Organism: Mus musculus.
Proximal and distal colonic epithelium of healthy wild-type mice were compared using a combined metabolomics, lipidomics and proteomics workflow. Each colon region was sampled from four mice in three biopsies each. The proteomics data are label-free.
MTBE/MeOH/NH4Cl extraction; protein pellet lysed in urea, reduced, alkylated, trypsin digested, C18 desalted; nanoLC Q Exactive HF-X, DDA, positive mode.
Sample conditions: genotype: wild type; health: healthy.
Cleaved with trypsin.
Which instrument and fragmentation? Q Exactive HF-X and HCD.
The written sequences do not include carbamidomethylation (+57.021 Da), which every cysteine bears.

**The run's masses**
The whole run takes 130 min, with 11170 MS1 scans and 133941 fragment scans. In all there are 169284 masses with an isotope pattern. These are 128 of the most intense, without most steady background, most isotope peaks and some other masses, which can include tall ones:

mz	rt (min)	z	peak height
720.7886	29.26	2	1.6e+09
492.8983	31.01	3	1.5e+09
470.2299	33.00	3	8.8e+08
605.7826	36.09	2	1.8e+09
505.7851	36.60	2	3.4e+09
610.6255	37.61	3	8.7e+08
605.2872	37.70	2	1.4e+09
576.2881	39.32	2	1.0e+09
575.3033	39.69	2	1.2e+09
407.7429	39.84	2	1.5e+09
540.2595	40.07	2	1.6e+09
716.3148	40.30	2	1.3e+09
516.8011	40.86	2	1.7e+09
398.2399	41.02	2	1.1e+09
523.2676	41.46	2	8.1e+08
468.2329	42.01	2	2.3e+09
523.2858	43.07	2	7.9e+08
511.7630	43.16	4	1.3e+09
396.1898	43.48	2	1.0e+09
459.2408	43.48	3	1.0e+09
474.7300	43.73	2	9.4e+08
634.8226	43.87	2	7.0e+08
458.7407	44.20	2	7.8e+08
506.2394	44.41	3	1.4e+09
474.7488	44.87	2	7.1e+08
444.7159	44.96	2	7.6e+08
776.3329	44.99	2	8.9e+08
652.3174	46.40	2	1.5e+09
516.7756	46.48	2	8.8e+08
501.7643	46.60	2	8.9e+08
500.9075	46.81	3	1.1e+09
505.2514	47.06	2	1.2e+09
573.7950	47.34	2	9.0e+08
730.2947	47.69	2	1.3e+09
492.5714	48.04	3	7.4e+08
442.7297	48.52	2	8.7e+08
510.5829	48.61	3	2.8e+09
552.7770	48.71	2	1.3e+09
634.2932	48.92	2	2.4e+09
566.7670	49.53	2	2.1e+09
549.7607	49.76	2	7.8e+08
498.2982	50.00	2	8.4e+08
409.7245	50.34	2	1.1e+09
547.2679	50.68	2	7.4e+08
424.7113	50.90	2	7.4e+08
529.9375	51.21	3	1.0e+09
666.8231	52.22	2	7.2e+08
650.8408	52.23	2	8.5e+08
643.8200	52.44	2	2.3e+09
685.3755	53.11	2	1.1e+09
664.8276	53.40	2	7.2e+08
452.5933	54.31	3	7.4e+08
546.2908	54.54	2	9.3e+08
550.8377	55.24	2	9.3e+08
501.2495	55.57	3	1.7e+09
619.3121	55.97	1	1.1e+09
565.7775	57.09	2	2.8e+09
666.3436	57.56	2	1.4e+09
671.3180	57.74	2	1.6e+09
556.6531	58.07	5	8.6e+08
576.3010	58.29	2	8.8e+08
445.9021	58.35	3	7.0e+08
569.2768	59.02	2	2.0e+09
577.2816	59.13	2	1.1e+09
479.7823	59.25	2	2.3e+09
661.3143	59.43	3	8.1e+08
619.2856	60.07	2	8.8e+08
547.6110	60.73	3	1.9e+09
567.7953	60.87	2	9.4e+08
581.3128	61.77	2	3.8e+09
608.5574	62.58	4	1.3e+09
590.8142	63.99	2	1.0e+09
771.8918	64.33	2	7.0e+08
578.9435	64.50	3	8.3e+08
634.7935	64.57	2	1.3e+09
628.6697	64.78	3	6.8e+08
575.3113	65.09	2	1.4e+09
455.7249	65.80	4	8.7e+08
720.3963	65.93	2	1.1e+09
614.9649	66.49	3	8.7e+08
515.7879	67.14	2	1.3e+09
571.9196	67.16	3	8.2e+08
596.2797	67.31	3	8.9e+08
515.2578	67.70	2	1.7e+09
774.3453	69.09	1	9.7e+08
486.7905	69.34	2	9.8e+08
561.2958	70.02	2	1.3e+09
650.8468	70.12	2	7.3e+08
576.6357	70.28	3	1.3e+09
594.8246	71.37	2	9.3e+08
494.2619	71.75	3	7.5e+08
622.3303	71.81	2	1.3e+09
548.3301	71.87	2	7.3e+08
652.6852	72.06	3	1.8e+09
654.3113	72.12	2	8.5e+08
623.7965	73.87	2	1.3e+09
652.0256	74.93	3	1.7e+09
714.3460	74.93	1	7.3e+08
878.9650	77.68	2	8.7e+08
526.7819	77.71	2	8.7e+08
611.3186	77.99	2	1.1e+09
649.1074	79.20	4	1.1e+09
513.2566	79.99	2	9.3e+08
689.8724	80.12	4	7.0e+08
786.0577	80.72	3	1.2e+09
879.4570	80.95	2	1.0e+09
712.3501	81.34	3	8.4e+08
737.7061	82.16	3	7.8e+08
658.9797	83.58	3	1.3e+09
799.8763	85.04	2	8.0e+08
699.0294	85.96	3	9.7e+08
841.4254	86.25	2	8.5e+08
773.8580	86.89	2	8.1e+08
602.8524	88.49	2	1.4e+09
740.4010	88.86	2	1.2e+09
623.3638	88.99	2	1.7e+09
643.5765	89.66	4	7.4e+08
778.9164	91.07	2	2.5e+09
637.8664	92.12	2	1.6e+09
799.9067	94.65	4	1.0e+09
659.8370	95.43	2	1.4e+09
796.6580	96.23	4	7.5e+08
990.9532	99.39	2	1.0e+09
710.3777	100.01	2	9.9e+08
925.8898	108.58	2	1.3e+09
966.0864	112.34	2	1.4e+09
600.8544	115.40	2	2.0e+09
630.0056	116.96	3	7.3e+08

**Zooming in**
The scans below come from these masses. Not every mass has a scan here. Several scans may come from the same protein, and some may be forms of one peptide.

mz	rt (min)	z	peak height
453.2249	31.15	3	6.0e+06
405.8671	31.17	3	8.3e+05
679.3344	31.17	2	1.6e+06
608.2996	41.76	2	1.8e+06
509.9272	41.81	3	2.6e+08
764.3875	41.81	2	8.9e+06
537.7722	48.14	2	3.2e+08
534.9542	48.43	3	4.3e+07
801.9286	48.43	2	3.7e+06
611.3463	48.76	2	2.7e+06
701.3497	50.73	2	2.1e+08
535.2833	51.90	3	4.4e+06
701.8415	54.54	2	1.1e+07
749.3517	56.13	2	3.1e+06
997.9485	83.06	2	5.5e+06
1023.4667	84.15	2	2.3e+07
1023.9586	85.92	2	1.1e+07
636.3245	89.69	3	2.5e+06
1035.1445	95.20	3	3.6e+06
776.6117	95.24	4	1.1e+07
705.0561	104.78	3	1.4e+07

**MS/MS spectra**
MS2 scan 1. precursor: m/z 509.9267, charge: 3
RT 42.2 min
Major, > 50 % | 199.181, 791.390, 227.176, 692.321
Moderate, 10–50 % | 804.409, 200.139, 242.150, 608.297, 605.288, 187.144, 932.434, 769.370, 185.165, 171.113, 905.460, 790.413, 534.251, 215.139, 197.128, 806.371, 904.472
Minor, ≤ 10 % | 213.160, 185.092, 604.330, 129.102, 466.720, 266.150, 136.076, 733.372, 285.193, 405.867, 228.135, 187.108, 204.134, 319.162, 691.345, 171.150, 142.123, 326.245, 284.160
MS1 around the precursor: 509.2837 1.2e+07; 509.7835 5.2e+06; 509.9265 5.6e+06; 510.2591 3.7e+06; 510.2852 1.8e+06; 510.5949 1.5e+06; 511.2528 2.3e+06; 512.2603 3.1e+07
Best hit: LGAAPSVYGGAGGHGTR (prob. 0.90)
Identified fragments: 769.37 y9, 932.43 y10, 466.72 y10++, 608.30 y13++, 171.11 b2, 242.15 b3, 319.16 y7-H2O++, 136.08 Imm-Y

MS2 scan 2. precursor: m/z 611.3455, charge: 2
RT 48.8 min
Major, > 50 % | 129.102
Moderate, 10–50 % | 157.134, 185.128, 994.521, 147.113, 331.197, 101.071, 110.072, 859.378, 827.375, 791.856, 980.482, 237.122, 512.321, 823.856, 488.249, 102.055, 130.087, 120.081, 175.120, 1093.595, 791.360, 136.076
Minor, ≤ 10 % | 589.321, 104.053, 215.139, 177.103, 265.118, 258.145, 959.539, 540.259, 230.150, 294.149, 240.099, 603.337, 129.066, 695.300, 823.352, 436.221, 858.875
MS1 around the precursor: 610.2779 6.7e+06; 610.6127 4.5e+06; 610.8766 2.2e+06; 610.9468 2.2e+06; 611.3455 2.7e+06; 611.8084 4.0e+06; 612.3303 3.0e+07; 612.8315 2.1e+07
Best hit: KVYDNLTLQK (prob. 0.85)
Identified fragments: 147.11 y1, 994.52 y8, 1093.60 y9, 129.10 y1-H2O, 130.09 y1-NH3, 258.15 y2-NH3, 488.25 b4-H2O, 101.07 Imm-Q, 136.08 Imm-Y

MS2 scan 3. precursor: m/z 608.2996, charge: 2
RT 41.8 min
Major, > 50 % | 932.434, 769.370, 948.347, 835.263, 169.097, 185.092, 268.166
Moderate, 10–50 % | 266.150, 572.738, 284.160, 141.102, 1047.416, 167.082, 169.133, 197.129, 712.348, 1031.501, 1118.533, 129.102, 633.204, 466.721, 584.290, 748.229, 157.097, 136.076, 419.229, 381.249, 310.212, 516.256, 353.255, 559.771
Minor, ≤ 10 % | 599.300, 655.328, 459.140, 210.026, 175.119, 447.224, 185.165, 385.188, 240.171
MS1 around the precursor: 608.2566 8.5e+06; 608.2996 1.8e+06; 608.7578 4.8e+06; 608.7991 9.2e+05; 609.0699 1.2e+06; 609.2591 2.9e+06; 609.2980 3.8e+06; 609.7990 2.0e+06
Compared with scan 1, this peptide measures about 312.17 Da lighter. The peaks in common include that scan's y9, y10 and y10++.
Best hit: PSVYGGAGGHGTR (prob. 0.99)
Identified fragments: 175.12 y1, 584.29 y6, 655.33 y7, 712.35 y8, 769.37 y9, 385.19 y9++, 932.43 y10, 466.72 y10++, 1031.50 y11, 516.26 y11++, 1118.53 y12, 559.77 y12++, 185.09 b2, 284.16 b3, 447.22 b4, 167.08 b2-H2O, 266.15 b3-H2O, 157.10 a2, 419.23 a4, 136.08 Imm-Y

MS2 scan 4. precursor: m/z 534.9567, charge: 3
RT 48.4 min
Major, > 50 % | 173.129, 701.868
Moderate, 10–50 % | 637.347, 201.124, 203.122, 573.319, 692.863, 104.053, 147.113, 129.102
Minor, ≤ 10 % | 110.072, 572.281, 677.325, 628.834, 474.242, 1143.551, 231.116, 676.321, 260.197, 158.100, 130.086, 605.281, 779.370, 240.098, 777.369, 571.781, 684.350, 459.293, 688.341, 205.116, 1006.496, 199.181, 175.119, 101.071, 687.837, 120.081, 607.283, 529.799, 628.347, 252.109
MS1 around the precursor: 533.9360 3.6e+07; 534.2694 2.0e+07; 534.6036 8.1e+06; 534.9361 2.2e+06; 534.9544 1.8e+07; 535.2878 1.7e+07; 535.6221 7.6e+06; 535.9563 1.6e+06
Best hit: SLEQSNSRLEAQIK (prob. 0.90)
Identified fragments: 147.11 y1, 260.20 y2, 459.29 y4, 529.80 y9++, 573.32 y10++, 637.35 y11++, 701.87 y12++, 201.12 b2, 129.10 y1-H2O, 130.09 y1-NH3, 628.35 y11-H2O++, 628.83 y11-NH3++, 692.86 y12-H2O++, 173.13 a2, 101.07 Imm-Q

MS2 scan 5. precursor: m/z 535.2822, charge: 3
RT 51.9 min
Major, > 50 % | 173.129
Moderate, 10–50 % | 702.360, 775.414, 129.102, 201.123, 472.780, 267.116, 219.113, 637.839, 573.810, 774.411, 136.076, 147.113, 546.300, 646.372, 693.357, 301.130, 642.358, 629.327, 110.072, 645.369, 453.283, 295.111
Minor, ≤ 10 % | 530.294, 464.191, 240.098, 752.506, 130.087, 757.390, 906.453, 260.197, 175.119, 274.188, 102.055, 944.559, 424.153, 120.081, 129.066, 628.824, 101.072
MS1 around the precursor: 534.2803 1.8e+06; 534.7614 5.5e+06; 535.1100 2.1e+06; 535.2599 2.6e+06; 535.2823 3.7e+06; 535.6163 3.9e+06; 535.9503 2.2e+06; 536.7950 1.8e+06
Relative to scan 4, this peptide measures about 0.98 Da heavier. The peaks in common include that scan's b2, y1 and y2. Moved by the same mass, divided by the ion's charge: scan 4's y9++ to 530.29, y10++ to 573.81, y11++ to 637.84, y12++ to 702.36.
Best hit: SLEQSN[+0.9840]SRLEAQIK (prob. 0.99)
Identified fragments: 147.11 y1, 260.20 y2, 944.56 y8, 472.78 y8++, 530.29 y9++, 573.81 y10++, 637.84 y11++, 702.36 y12++, 201.12 b2, 129.10 y1-H2O, 130.09 y1-NH3, 629.33 y11-NH3++, 693.36 y12-H2O++, 173.13 a2, 101.07 Imm-Q, 102.06 Imm-E

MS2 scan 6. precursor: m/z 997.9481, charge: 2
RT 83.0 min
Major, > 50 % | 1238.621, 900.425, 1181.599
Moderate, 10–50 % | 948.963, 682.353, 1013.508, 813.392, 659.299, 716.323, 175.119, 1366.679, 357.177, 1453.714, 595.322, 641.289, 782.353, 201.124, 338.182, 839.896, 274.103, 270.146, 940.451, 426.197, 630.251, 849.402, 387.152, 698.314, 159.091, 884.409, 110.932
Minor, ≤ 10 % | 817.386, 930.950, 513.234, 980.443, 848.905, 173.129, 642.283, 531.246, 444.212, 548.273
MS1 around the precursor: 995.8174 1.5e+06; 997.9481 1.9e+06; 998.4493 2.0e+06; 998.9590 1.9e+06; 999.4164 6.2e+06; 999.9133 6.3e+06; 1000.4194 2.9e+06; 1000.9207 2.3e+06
Best hit: SLS[+79.9663]SSSQGPALSMSGSLYR (prob. 0.55); else SLSS[+79.9663]SSQGPALSMSGSLYR (prob. 0.25); else SLSSS[+79.9663]SQGPALSMSGSLYR (prob. 0.15)
Identified fragments (best match): 175.12 y1, 338.18 y2, 595.32 y5, 682.35 y6, 813.39 y7, 900.43 y8, 1013.51 y9, 1181.60 y11, 1238.62 y12, 1366.68 y13, 1453.71 y14, 201.12 b2, 848.91 y17-H3PO4++, 270.15 b3-H3PO4, 357.18 b4-H3PO4, 444.21 b5-H3PO4, 531.25 b6-H3PO4, 659.30 b7-H3PO4, 716.32 b8-H3PO4, 884.41 b10-H3PO4, 173.13 a2, 948.96 precursor-H3PO4++, 849.40 y17-H3PO4++ isotope

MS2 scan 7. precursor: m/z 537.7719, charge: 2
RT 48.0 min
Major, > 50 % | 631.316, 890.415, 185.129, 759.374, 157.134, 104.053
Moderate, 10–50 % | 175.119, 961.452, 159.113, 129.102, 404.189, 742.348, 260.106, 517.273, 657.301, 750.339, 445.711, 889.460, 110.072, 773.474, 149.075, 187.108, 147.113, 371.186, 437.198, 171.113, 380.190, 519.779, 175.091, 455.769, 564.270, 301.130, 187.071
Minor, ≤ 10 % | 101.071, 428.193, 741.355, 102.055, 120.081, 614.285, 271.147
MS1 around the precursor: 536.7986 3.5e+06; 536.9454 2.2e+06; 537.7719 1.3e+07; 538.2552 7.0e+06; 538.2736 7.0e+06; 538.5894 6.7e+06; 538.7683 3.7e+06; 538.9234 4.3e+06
Best hit: LAMQNLNDR (prob. 0.99)
Identified fragments: 175.12 y1, 404.19 y3, 517.27 y4, 631.32 y5, 759.37 y6, 380.19 y6++, 890.42 y7, 445.71 y7++, 961.45 y8, 185.13 b2, 614.29 y5-NH3, 742.35 y6-NH3, 371.19 y6-H2O++, 437.20 y7-NH3++, 157.13 a2, 260.11 internal MQ, 101.07 Imm-Q, 104.05 Imm-M

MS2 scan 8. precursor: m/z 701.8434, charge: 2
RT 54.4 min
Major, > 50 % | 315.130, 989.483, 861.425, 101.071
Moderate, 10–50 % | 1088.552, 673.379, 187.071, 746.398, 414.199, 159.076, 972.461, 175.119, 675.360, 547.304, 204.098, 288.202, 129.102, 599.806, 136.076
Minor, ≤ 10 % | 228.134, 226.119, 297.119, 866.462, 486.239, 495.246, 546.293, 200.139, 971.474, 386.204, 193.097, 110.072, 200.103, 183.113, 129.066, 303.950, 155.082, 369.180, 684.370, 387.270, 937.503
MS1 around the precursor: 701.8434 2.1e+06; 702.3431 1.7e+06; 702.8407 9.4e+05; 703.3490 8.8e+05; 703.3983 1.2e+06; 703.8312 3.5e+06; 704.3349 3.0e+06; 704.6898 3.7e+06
Best hit: DAQVQN[+0.9840]AQCVLR (prob. 0.99)
Identified fragments: 175.12 y1, 288.20 y2, 387.27 y3, 547.30 y4, 675.36 y5, 746.40 y6, 861.43 y7, 989.48 y8, 495.25 y8++, 1088.55 y9, 187.07 b2, 315.13 b3, 414.20 b4, 972.46 y8-NH3, 297.12 b3-H2O, 159.08 a2, 386.20 a4, 200.10 internal AQ, 200.14 internal QV-CO, 228.13 internal QV, 101.07 Imm-Q

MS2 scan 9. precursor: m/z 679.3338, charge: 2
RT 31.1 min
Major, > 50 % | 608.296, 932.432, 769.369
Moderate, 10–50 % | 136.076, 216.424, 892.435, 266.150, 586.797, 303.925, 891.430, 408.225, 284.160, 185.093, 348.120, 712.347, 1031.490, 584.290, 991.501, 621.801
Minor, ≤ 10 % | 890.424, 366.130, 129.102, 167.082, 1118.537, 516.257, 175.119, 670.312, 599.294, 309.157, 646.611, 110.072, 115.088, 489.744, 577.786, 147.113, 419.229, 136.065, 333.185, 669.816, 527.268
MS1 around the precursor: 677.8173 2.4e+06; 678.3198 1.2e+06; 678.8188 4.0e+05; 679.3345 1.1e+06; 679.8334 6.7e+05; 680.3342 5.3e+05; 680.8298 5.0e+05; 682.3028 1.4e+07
Against scan 3, this peptide measures about 142.07 Da heavier. Shared peaks include scan 3's y1, y6, y8, y9, y10, y11, y11++ and y12.
Best hit: AAPSVYGGAGGHGTR (prob. 0.99)
Identified fragments: 175.12 y1, 333.19 y3, 527.27 y5, 584.29 y6, 712.35 y8, 769.37 y9, 932.43 y10, 1031.49 y11, 516.26 y11++, 1118.54 y12, 608.30 y13++, 599.29 y13-H2O++, 309.16 b4-H2O, 408.23 b5-H2O, 115.09 a2, 167.08 internal PS-H2O, 185.09 internal PS, 266.15 internal PSV-H2O, 284.16 internal PSV, 110.07 Imm-H, 136.08 Imm-Y

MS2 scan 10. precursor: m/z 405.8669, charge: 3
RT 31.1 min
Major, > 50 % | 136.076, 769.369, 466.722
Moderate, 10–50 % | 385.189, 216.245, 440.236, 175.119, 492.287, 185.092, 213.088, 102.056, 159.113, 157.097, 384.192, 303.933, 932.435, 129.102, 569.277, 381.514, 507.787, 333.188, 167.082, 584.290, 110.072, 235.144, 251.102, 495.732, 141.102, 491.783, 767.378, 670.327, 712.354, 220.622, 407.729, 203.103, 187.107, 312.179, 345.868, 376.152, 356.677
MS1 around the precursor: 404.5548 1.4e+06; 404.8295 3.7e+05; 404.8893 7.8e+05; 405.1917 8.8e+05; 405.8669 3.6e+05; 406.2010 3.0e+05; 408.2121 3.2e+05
The same neutral mass as scan 3, at another charge, but 11 min earlier. Shared peaks include that scan's b2, y1, y6, y8, y9, y9++, y10 and y10++.
Best hit: PSVYGGAGGHGTR (prob. 0.99)
Identified fragments: 175.12 y1, 333.19 y3, 584.29 y6, 712.35 y8, 356.68 y8++, 769.37 y9, 385.19 y9++, 932.44 y10, 466.72 y10++, 185.09 b2, 167.08 b2-H2O, 157.10 a2, 159.11 internal SV-CO, 187.11 internal SV, 110.07 Imm-H, 136.08 Imm-Y

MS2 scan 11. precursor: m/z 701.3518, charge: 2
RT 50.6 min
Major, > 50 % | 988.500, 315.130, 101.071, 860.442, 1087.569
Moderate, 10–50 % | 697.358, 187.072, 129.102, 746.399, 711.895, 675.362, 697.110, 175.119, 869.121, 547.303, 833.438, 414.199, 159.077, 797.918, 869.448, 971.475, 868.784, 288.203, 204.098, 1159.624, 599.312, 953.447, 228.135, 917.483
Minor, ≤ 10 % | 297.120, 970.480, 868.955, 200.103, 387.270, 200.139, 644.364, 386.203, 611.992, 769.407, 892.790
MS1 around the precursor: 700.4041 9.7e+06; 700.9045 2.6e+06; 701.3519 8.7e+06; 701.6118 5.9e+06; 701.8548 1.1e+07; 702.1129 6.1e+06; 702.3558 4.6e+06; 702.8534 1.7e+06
Relative to scan 8, this peptide measures about 0.98 Da lighter. The peaks in common include scan 8's b3, b4, y1, y2, y3, y4, y5 and y6. Shifted by that mass: that scan's y7 to 860.44, y8 to 988.50, y9 to 1087.57.
Best hit: DAQVQNAQCVLR (prob. 0.99)
Identified fragments: 175.12 y1, 288.20 y2, 387.27 y3, 547.30 y4, 675.36 y5, 746.40 y6, 860.44 y7, 988.50 y8, 1087.57 y9, 187.07 b2, 315.13 b3, 414.20 b4, 971.48 y8-NH3, 297.12 b3-H2O, 159.08 a2, 386.20 a4, 200.10 internal AQ, 200.14 internal QV-CO, 228.14 internal QV, 101.07 Imm-Q

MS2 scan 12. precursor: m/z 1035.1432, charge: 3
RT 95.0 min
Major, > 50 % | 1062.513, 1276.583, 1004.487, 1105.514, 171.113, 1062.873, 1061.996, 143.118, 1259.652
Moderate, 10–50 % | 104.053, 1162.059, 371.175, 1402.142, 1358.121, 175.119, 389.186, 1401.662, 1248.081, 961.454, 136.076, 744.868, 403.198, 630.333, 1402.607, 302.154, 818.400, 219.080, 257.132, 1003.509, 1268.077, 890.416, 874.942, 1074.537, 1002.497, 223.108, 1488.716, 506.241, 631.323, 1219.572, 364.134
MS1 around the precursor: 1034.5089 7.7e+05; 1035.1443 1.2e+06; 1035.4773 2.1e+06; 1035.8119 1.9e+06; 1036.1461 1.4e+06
Best hit: AVMSYGGDLSNGSDLFGGN[+0.9840]GKLAMQNLNDR selected as M+1 (prob. 0.90)
Identified fragments: 175.12 y1, 631.32 y5, 890.42 y7, 961.45 y8, 1074.54 y9, 1259.65 y11, 630.33 y11++, 1488.72 y14, 744.87 y14++, 818.40 y15++, 874.94 y16++, 1004.49 y19++, 171.11 b2, 302.15 b3, 389.19 b4, 371.18 b4-H2O, 143.12 a2, 219.08 internal MS, 104.05 Imm-M, 136.08 Imm-Y

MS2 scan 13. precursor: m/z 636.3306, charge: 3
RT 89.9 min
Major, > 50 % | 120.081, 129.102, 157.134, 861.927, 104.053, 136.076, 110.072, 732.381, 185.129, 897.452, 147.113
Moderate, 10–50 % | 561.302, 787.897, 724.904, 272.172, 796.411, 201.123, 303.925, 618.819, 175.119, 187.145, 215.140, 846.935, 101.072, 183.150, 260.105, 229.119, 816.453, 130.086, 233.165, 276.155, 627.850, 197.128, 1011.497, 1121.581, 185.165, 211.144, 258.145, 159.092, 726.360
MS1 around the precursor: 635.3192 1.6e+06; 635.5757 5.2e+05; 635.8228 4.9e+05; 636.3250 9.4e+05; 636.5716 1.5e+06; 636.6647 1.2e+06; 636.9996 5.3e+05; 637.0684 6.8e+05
Relative to scan 7, the neutral mass is about 832.44 Da heavier. Recurring here: scan 7's b2. Moved by the same mass, divided by the ion's charge: scan 7's y6++ to 796.41 (y13++ here), y7++ to 861.93 (y14++ here).
Best hit: LAMQNLN[+0.9840]DRLANYLEK (prob. 0.95)
Identified fragments: 147.11 y1, 276.16 y2, 1121.58 y9, 561.30 y9++, 618.82 y10++, 732.38 y12++, 796.41 y13++, 861.93 y14++, 897.45 y15++, 185.13 b2, 129.10 y1-H2O, 130.09 y1-NH3, 258.15 y2-H2O, 787.90 y13-NH3++, 157.13 a2, 201.12 internal LN[+0.9840]-CO, 229.12 internal LN[+0.9840], 260.11 internal MQ, 101.07 Imm-Q, 104.05 Imm-M, 136.08 Imm-Y

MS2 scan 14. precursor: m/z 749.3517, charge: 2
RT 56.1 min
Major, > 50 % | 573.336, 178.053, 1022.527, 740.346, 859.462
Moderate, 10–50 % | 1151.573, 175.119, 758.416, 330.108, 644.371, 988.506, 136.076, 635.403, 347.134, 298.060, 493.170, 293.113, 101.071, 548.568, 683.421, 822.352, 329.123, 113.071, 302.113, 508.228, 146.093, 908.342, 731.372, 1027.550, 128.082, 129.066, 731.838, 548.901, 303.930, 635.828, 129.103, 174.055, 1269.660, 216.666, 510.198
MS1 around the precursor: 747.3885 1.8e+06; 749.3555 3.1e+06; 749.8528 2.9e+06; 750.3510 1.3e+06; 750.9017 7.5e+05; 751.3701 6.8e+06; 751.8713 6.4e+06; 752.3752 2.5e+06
Best hit: QW[+31.9898]YETNAPSTIR (prob. 0.90)
Identified fragments: 175.12 y1, 573.34 y5, 644.37 y6, 758.42 y7, 859.46 y8, 988.51 y9, 1151.57 y10, 347.13 b2, 510.20 b3, 329.12 b2-H2O, 330.11 b2-NH3, 493.17 b3-NH3, 908.34 b7-NH3, 101.07 a1, 740.35 precursor-H2O++, 293.11 internal YE, 136.08 Imm-Y

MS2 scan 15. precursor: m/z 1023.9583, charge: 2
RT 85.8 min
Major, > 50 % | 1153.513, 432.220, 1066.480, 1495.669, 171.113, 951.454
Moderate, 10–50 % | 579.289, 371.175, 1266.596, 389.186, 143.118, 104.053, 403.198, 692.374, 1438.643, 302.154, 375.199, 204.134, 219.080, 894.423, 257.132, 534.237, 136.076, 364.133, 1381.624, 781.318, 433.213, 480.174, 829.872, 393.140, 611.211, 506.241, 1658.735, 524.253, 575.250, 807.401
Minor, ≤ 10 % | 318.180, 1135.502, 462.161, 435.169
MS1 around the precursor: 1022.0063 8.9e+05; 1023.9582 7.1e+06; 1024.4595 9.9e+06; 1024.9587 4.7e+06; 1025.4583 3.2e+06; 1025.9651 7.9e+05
Best hit: AVMSYGGDLSN[+0.9840]GSDLFGGNGK (prob. 0.99)
Identified fragments: 204.13 y2, 318.18 y3, 375.20 y4, 432.22 y5, 579.29 y6, 692.37 y7, 807.40 y8, 951.45 y10, 1066.48 y11, 1153.51 y12, 1266.60 y13, 1381.62 y14, 1438.64 y15, 1495.67 y16, 1658.74 y17, 829.87 y17++, 171.11 b2, 302.15 b3, 389.19 b4, 781.32 b8, 1135.50 y12-H2O, 371.18 b4-H2O, 534.24 b5-H2O, 143.12 a2, 219.08 internal MS, 393.14 internal YGGD, 104.05 Imm-M, 136.08 Imm-Y

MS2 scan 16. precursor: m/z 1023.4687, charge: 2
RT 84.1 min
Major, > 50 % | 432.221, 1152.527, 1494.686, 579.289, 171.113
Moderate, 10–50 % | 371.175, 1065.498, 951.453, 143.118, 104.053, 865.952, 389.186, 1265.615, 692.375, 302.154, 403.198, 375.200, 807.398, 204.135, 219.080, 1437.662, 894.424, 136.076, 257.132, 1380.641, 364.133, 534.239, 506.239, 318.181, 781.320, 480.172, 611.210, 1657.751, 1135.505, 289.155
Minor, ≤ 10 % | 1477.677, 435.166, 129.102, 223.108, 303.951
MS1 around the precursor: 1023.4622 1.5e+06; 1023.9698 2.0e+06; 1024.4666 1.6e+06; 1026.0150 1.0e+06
Against scan 15, the neutral mass is about 0.98 Da lighter. Recurring here: that scan's y2, y3, y4, y5, y6, y7, y8 and y10. Moved by the same mass: scan 15's y11 to 1065.50, y12 to 1152.53, y13 to 1265.62, y14 to 1380.64, y15 to 1437.66.
Best hit: AVMSYGGDLSNGSDLFGGNGK (prob. 0.99)
Identified fragments: 204.14 y2, 318.18 y3, 375.20 y4, 432.22 y5, 579.29 y6, 692.38 y7, 807.40 y8, 951.45 y10, 1065.50 y11, 1152.53 y12, 1265.62 y13, 1380.64 y14, 1437.66 y15, 1494.69 y16, 1657.75 y17, 171.11 b2, 302.15 b3, 389.19 b4, 781.32 b8, 129.10 y1-H2O, 1135.51 y12-NH3, 371.18 b4-H2O, 534.24 b5-H2O, 143.12 a2, 219.08 internal MS, 104.05 Imm-M, 136.08 Imm-Y

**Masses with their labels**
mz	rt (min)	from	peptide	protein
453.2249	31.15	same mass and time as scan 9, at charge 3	AAPSVYGGAGGHGTR	Krt20 (or a close relative)
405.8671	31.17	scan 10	PSVYGGAGGHGTR	Krt20 (or a close relative)
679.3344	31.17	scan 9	AAPSVYGGAGGHGTR	Krt20 (or a close relative)
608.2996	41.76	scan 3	PSVYGGAGGHGTR	Krt20 (or a close relative)
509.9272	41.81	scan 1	LGAAPSVYGGAGGHGTR	Krt20 (or a close relative)
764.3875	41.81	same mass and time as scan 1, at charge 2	LGAAPSVYGGAGGHGTR	Krt20 (or a close relative)
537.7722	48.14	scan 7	LAMQNLNDR	Krt20 (or a close relative)
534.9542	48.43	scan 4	SLEQSNSRLEAQIK	Krt20 (or a close relative)
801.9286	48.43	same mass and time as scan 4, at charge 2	SLEQSNSRLEAQIK	Krt20 (or a close relative)
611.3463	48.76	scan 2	KVYDNLTLQK	Krt20 (or a close relative)
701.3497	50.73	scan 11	DAQVQNAQCVLR	Krt20 (or a close relative)
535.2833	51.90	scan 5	SLEQSN[+0.9840]SRLEAQIK	Krt20 (or a close relative)
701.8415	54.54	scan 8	DAQVQN[+0.9840]AQCVLR	Krt20 (or a close relative)
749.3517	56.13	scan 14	QW[+31.9898]YETNAPSTIR	Krt20 (or a close relative)
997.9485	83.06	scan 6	SLS[+79.9663]SSSQGPALSMSGSLYR (site uncertain)	Krt20 (or a close relative)
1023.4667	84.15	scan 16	AVMSYGGDLSNGSDLFGGNGK	Krt20 (or a close relative)
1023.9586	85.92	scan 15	AVMSYGGDLSN[+0.9840]GSDLFGGNGK	Krt20 (or a close relative)
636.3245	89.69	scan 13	LAMQNLN[+0.9840]DRLANYLEK	Krt20 (or a close relative)
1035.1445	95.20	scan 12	AVMSYGGDLSNGSDLFGGN[+0.9840]GKLAMQNLNDR selected as M+1	Krt20 (or a close relative)
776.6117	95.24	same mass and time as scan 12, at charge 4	AVMSYGGDLSNGSDLFGGN[+0.9840]GKLAMQNLNDR selected as M+1	Krt20 (or a close relative)
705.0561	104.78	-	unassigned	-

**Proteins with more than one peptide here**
- Scans 1, 2, 3, 4, 5, 6, 7, 8, 9, 10, 11, 12, 13, 14, 15 and 16: 12 peptides of Keratin, type I cytoskeletal 20 (Krt20, Q9D312). These scans cover residues 11-29, 36-52, 58-94, 97-122, 140-151 and 185-194 of its 431 residues.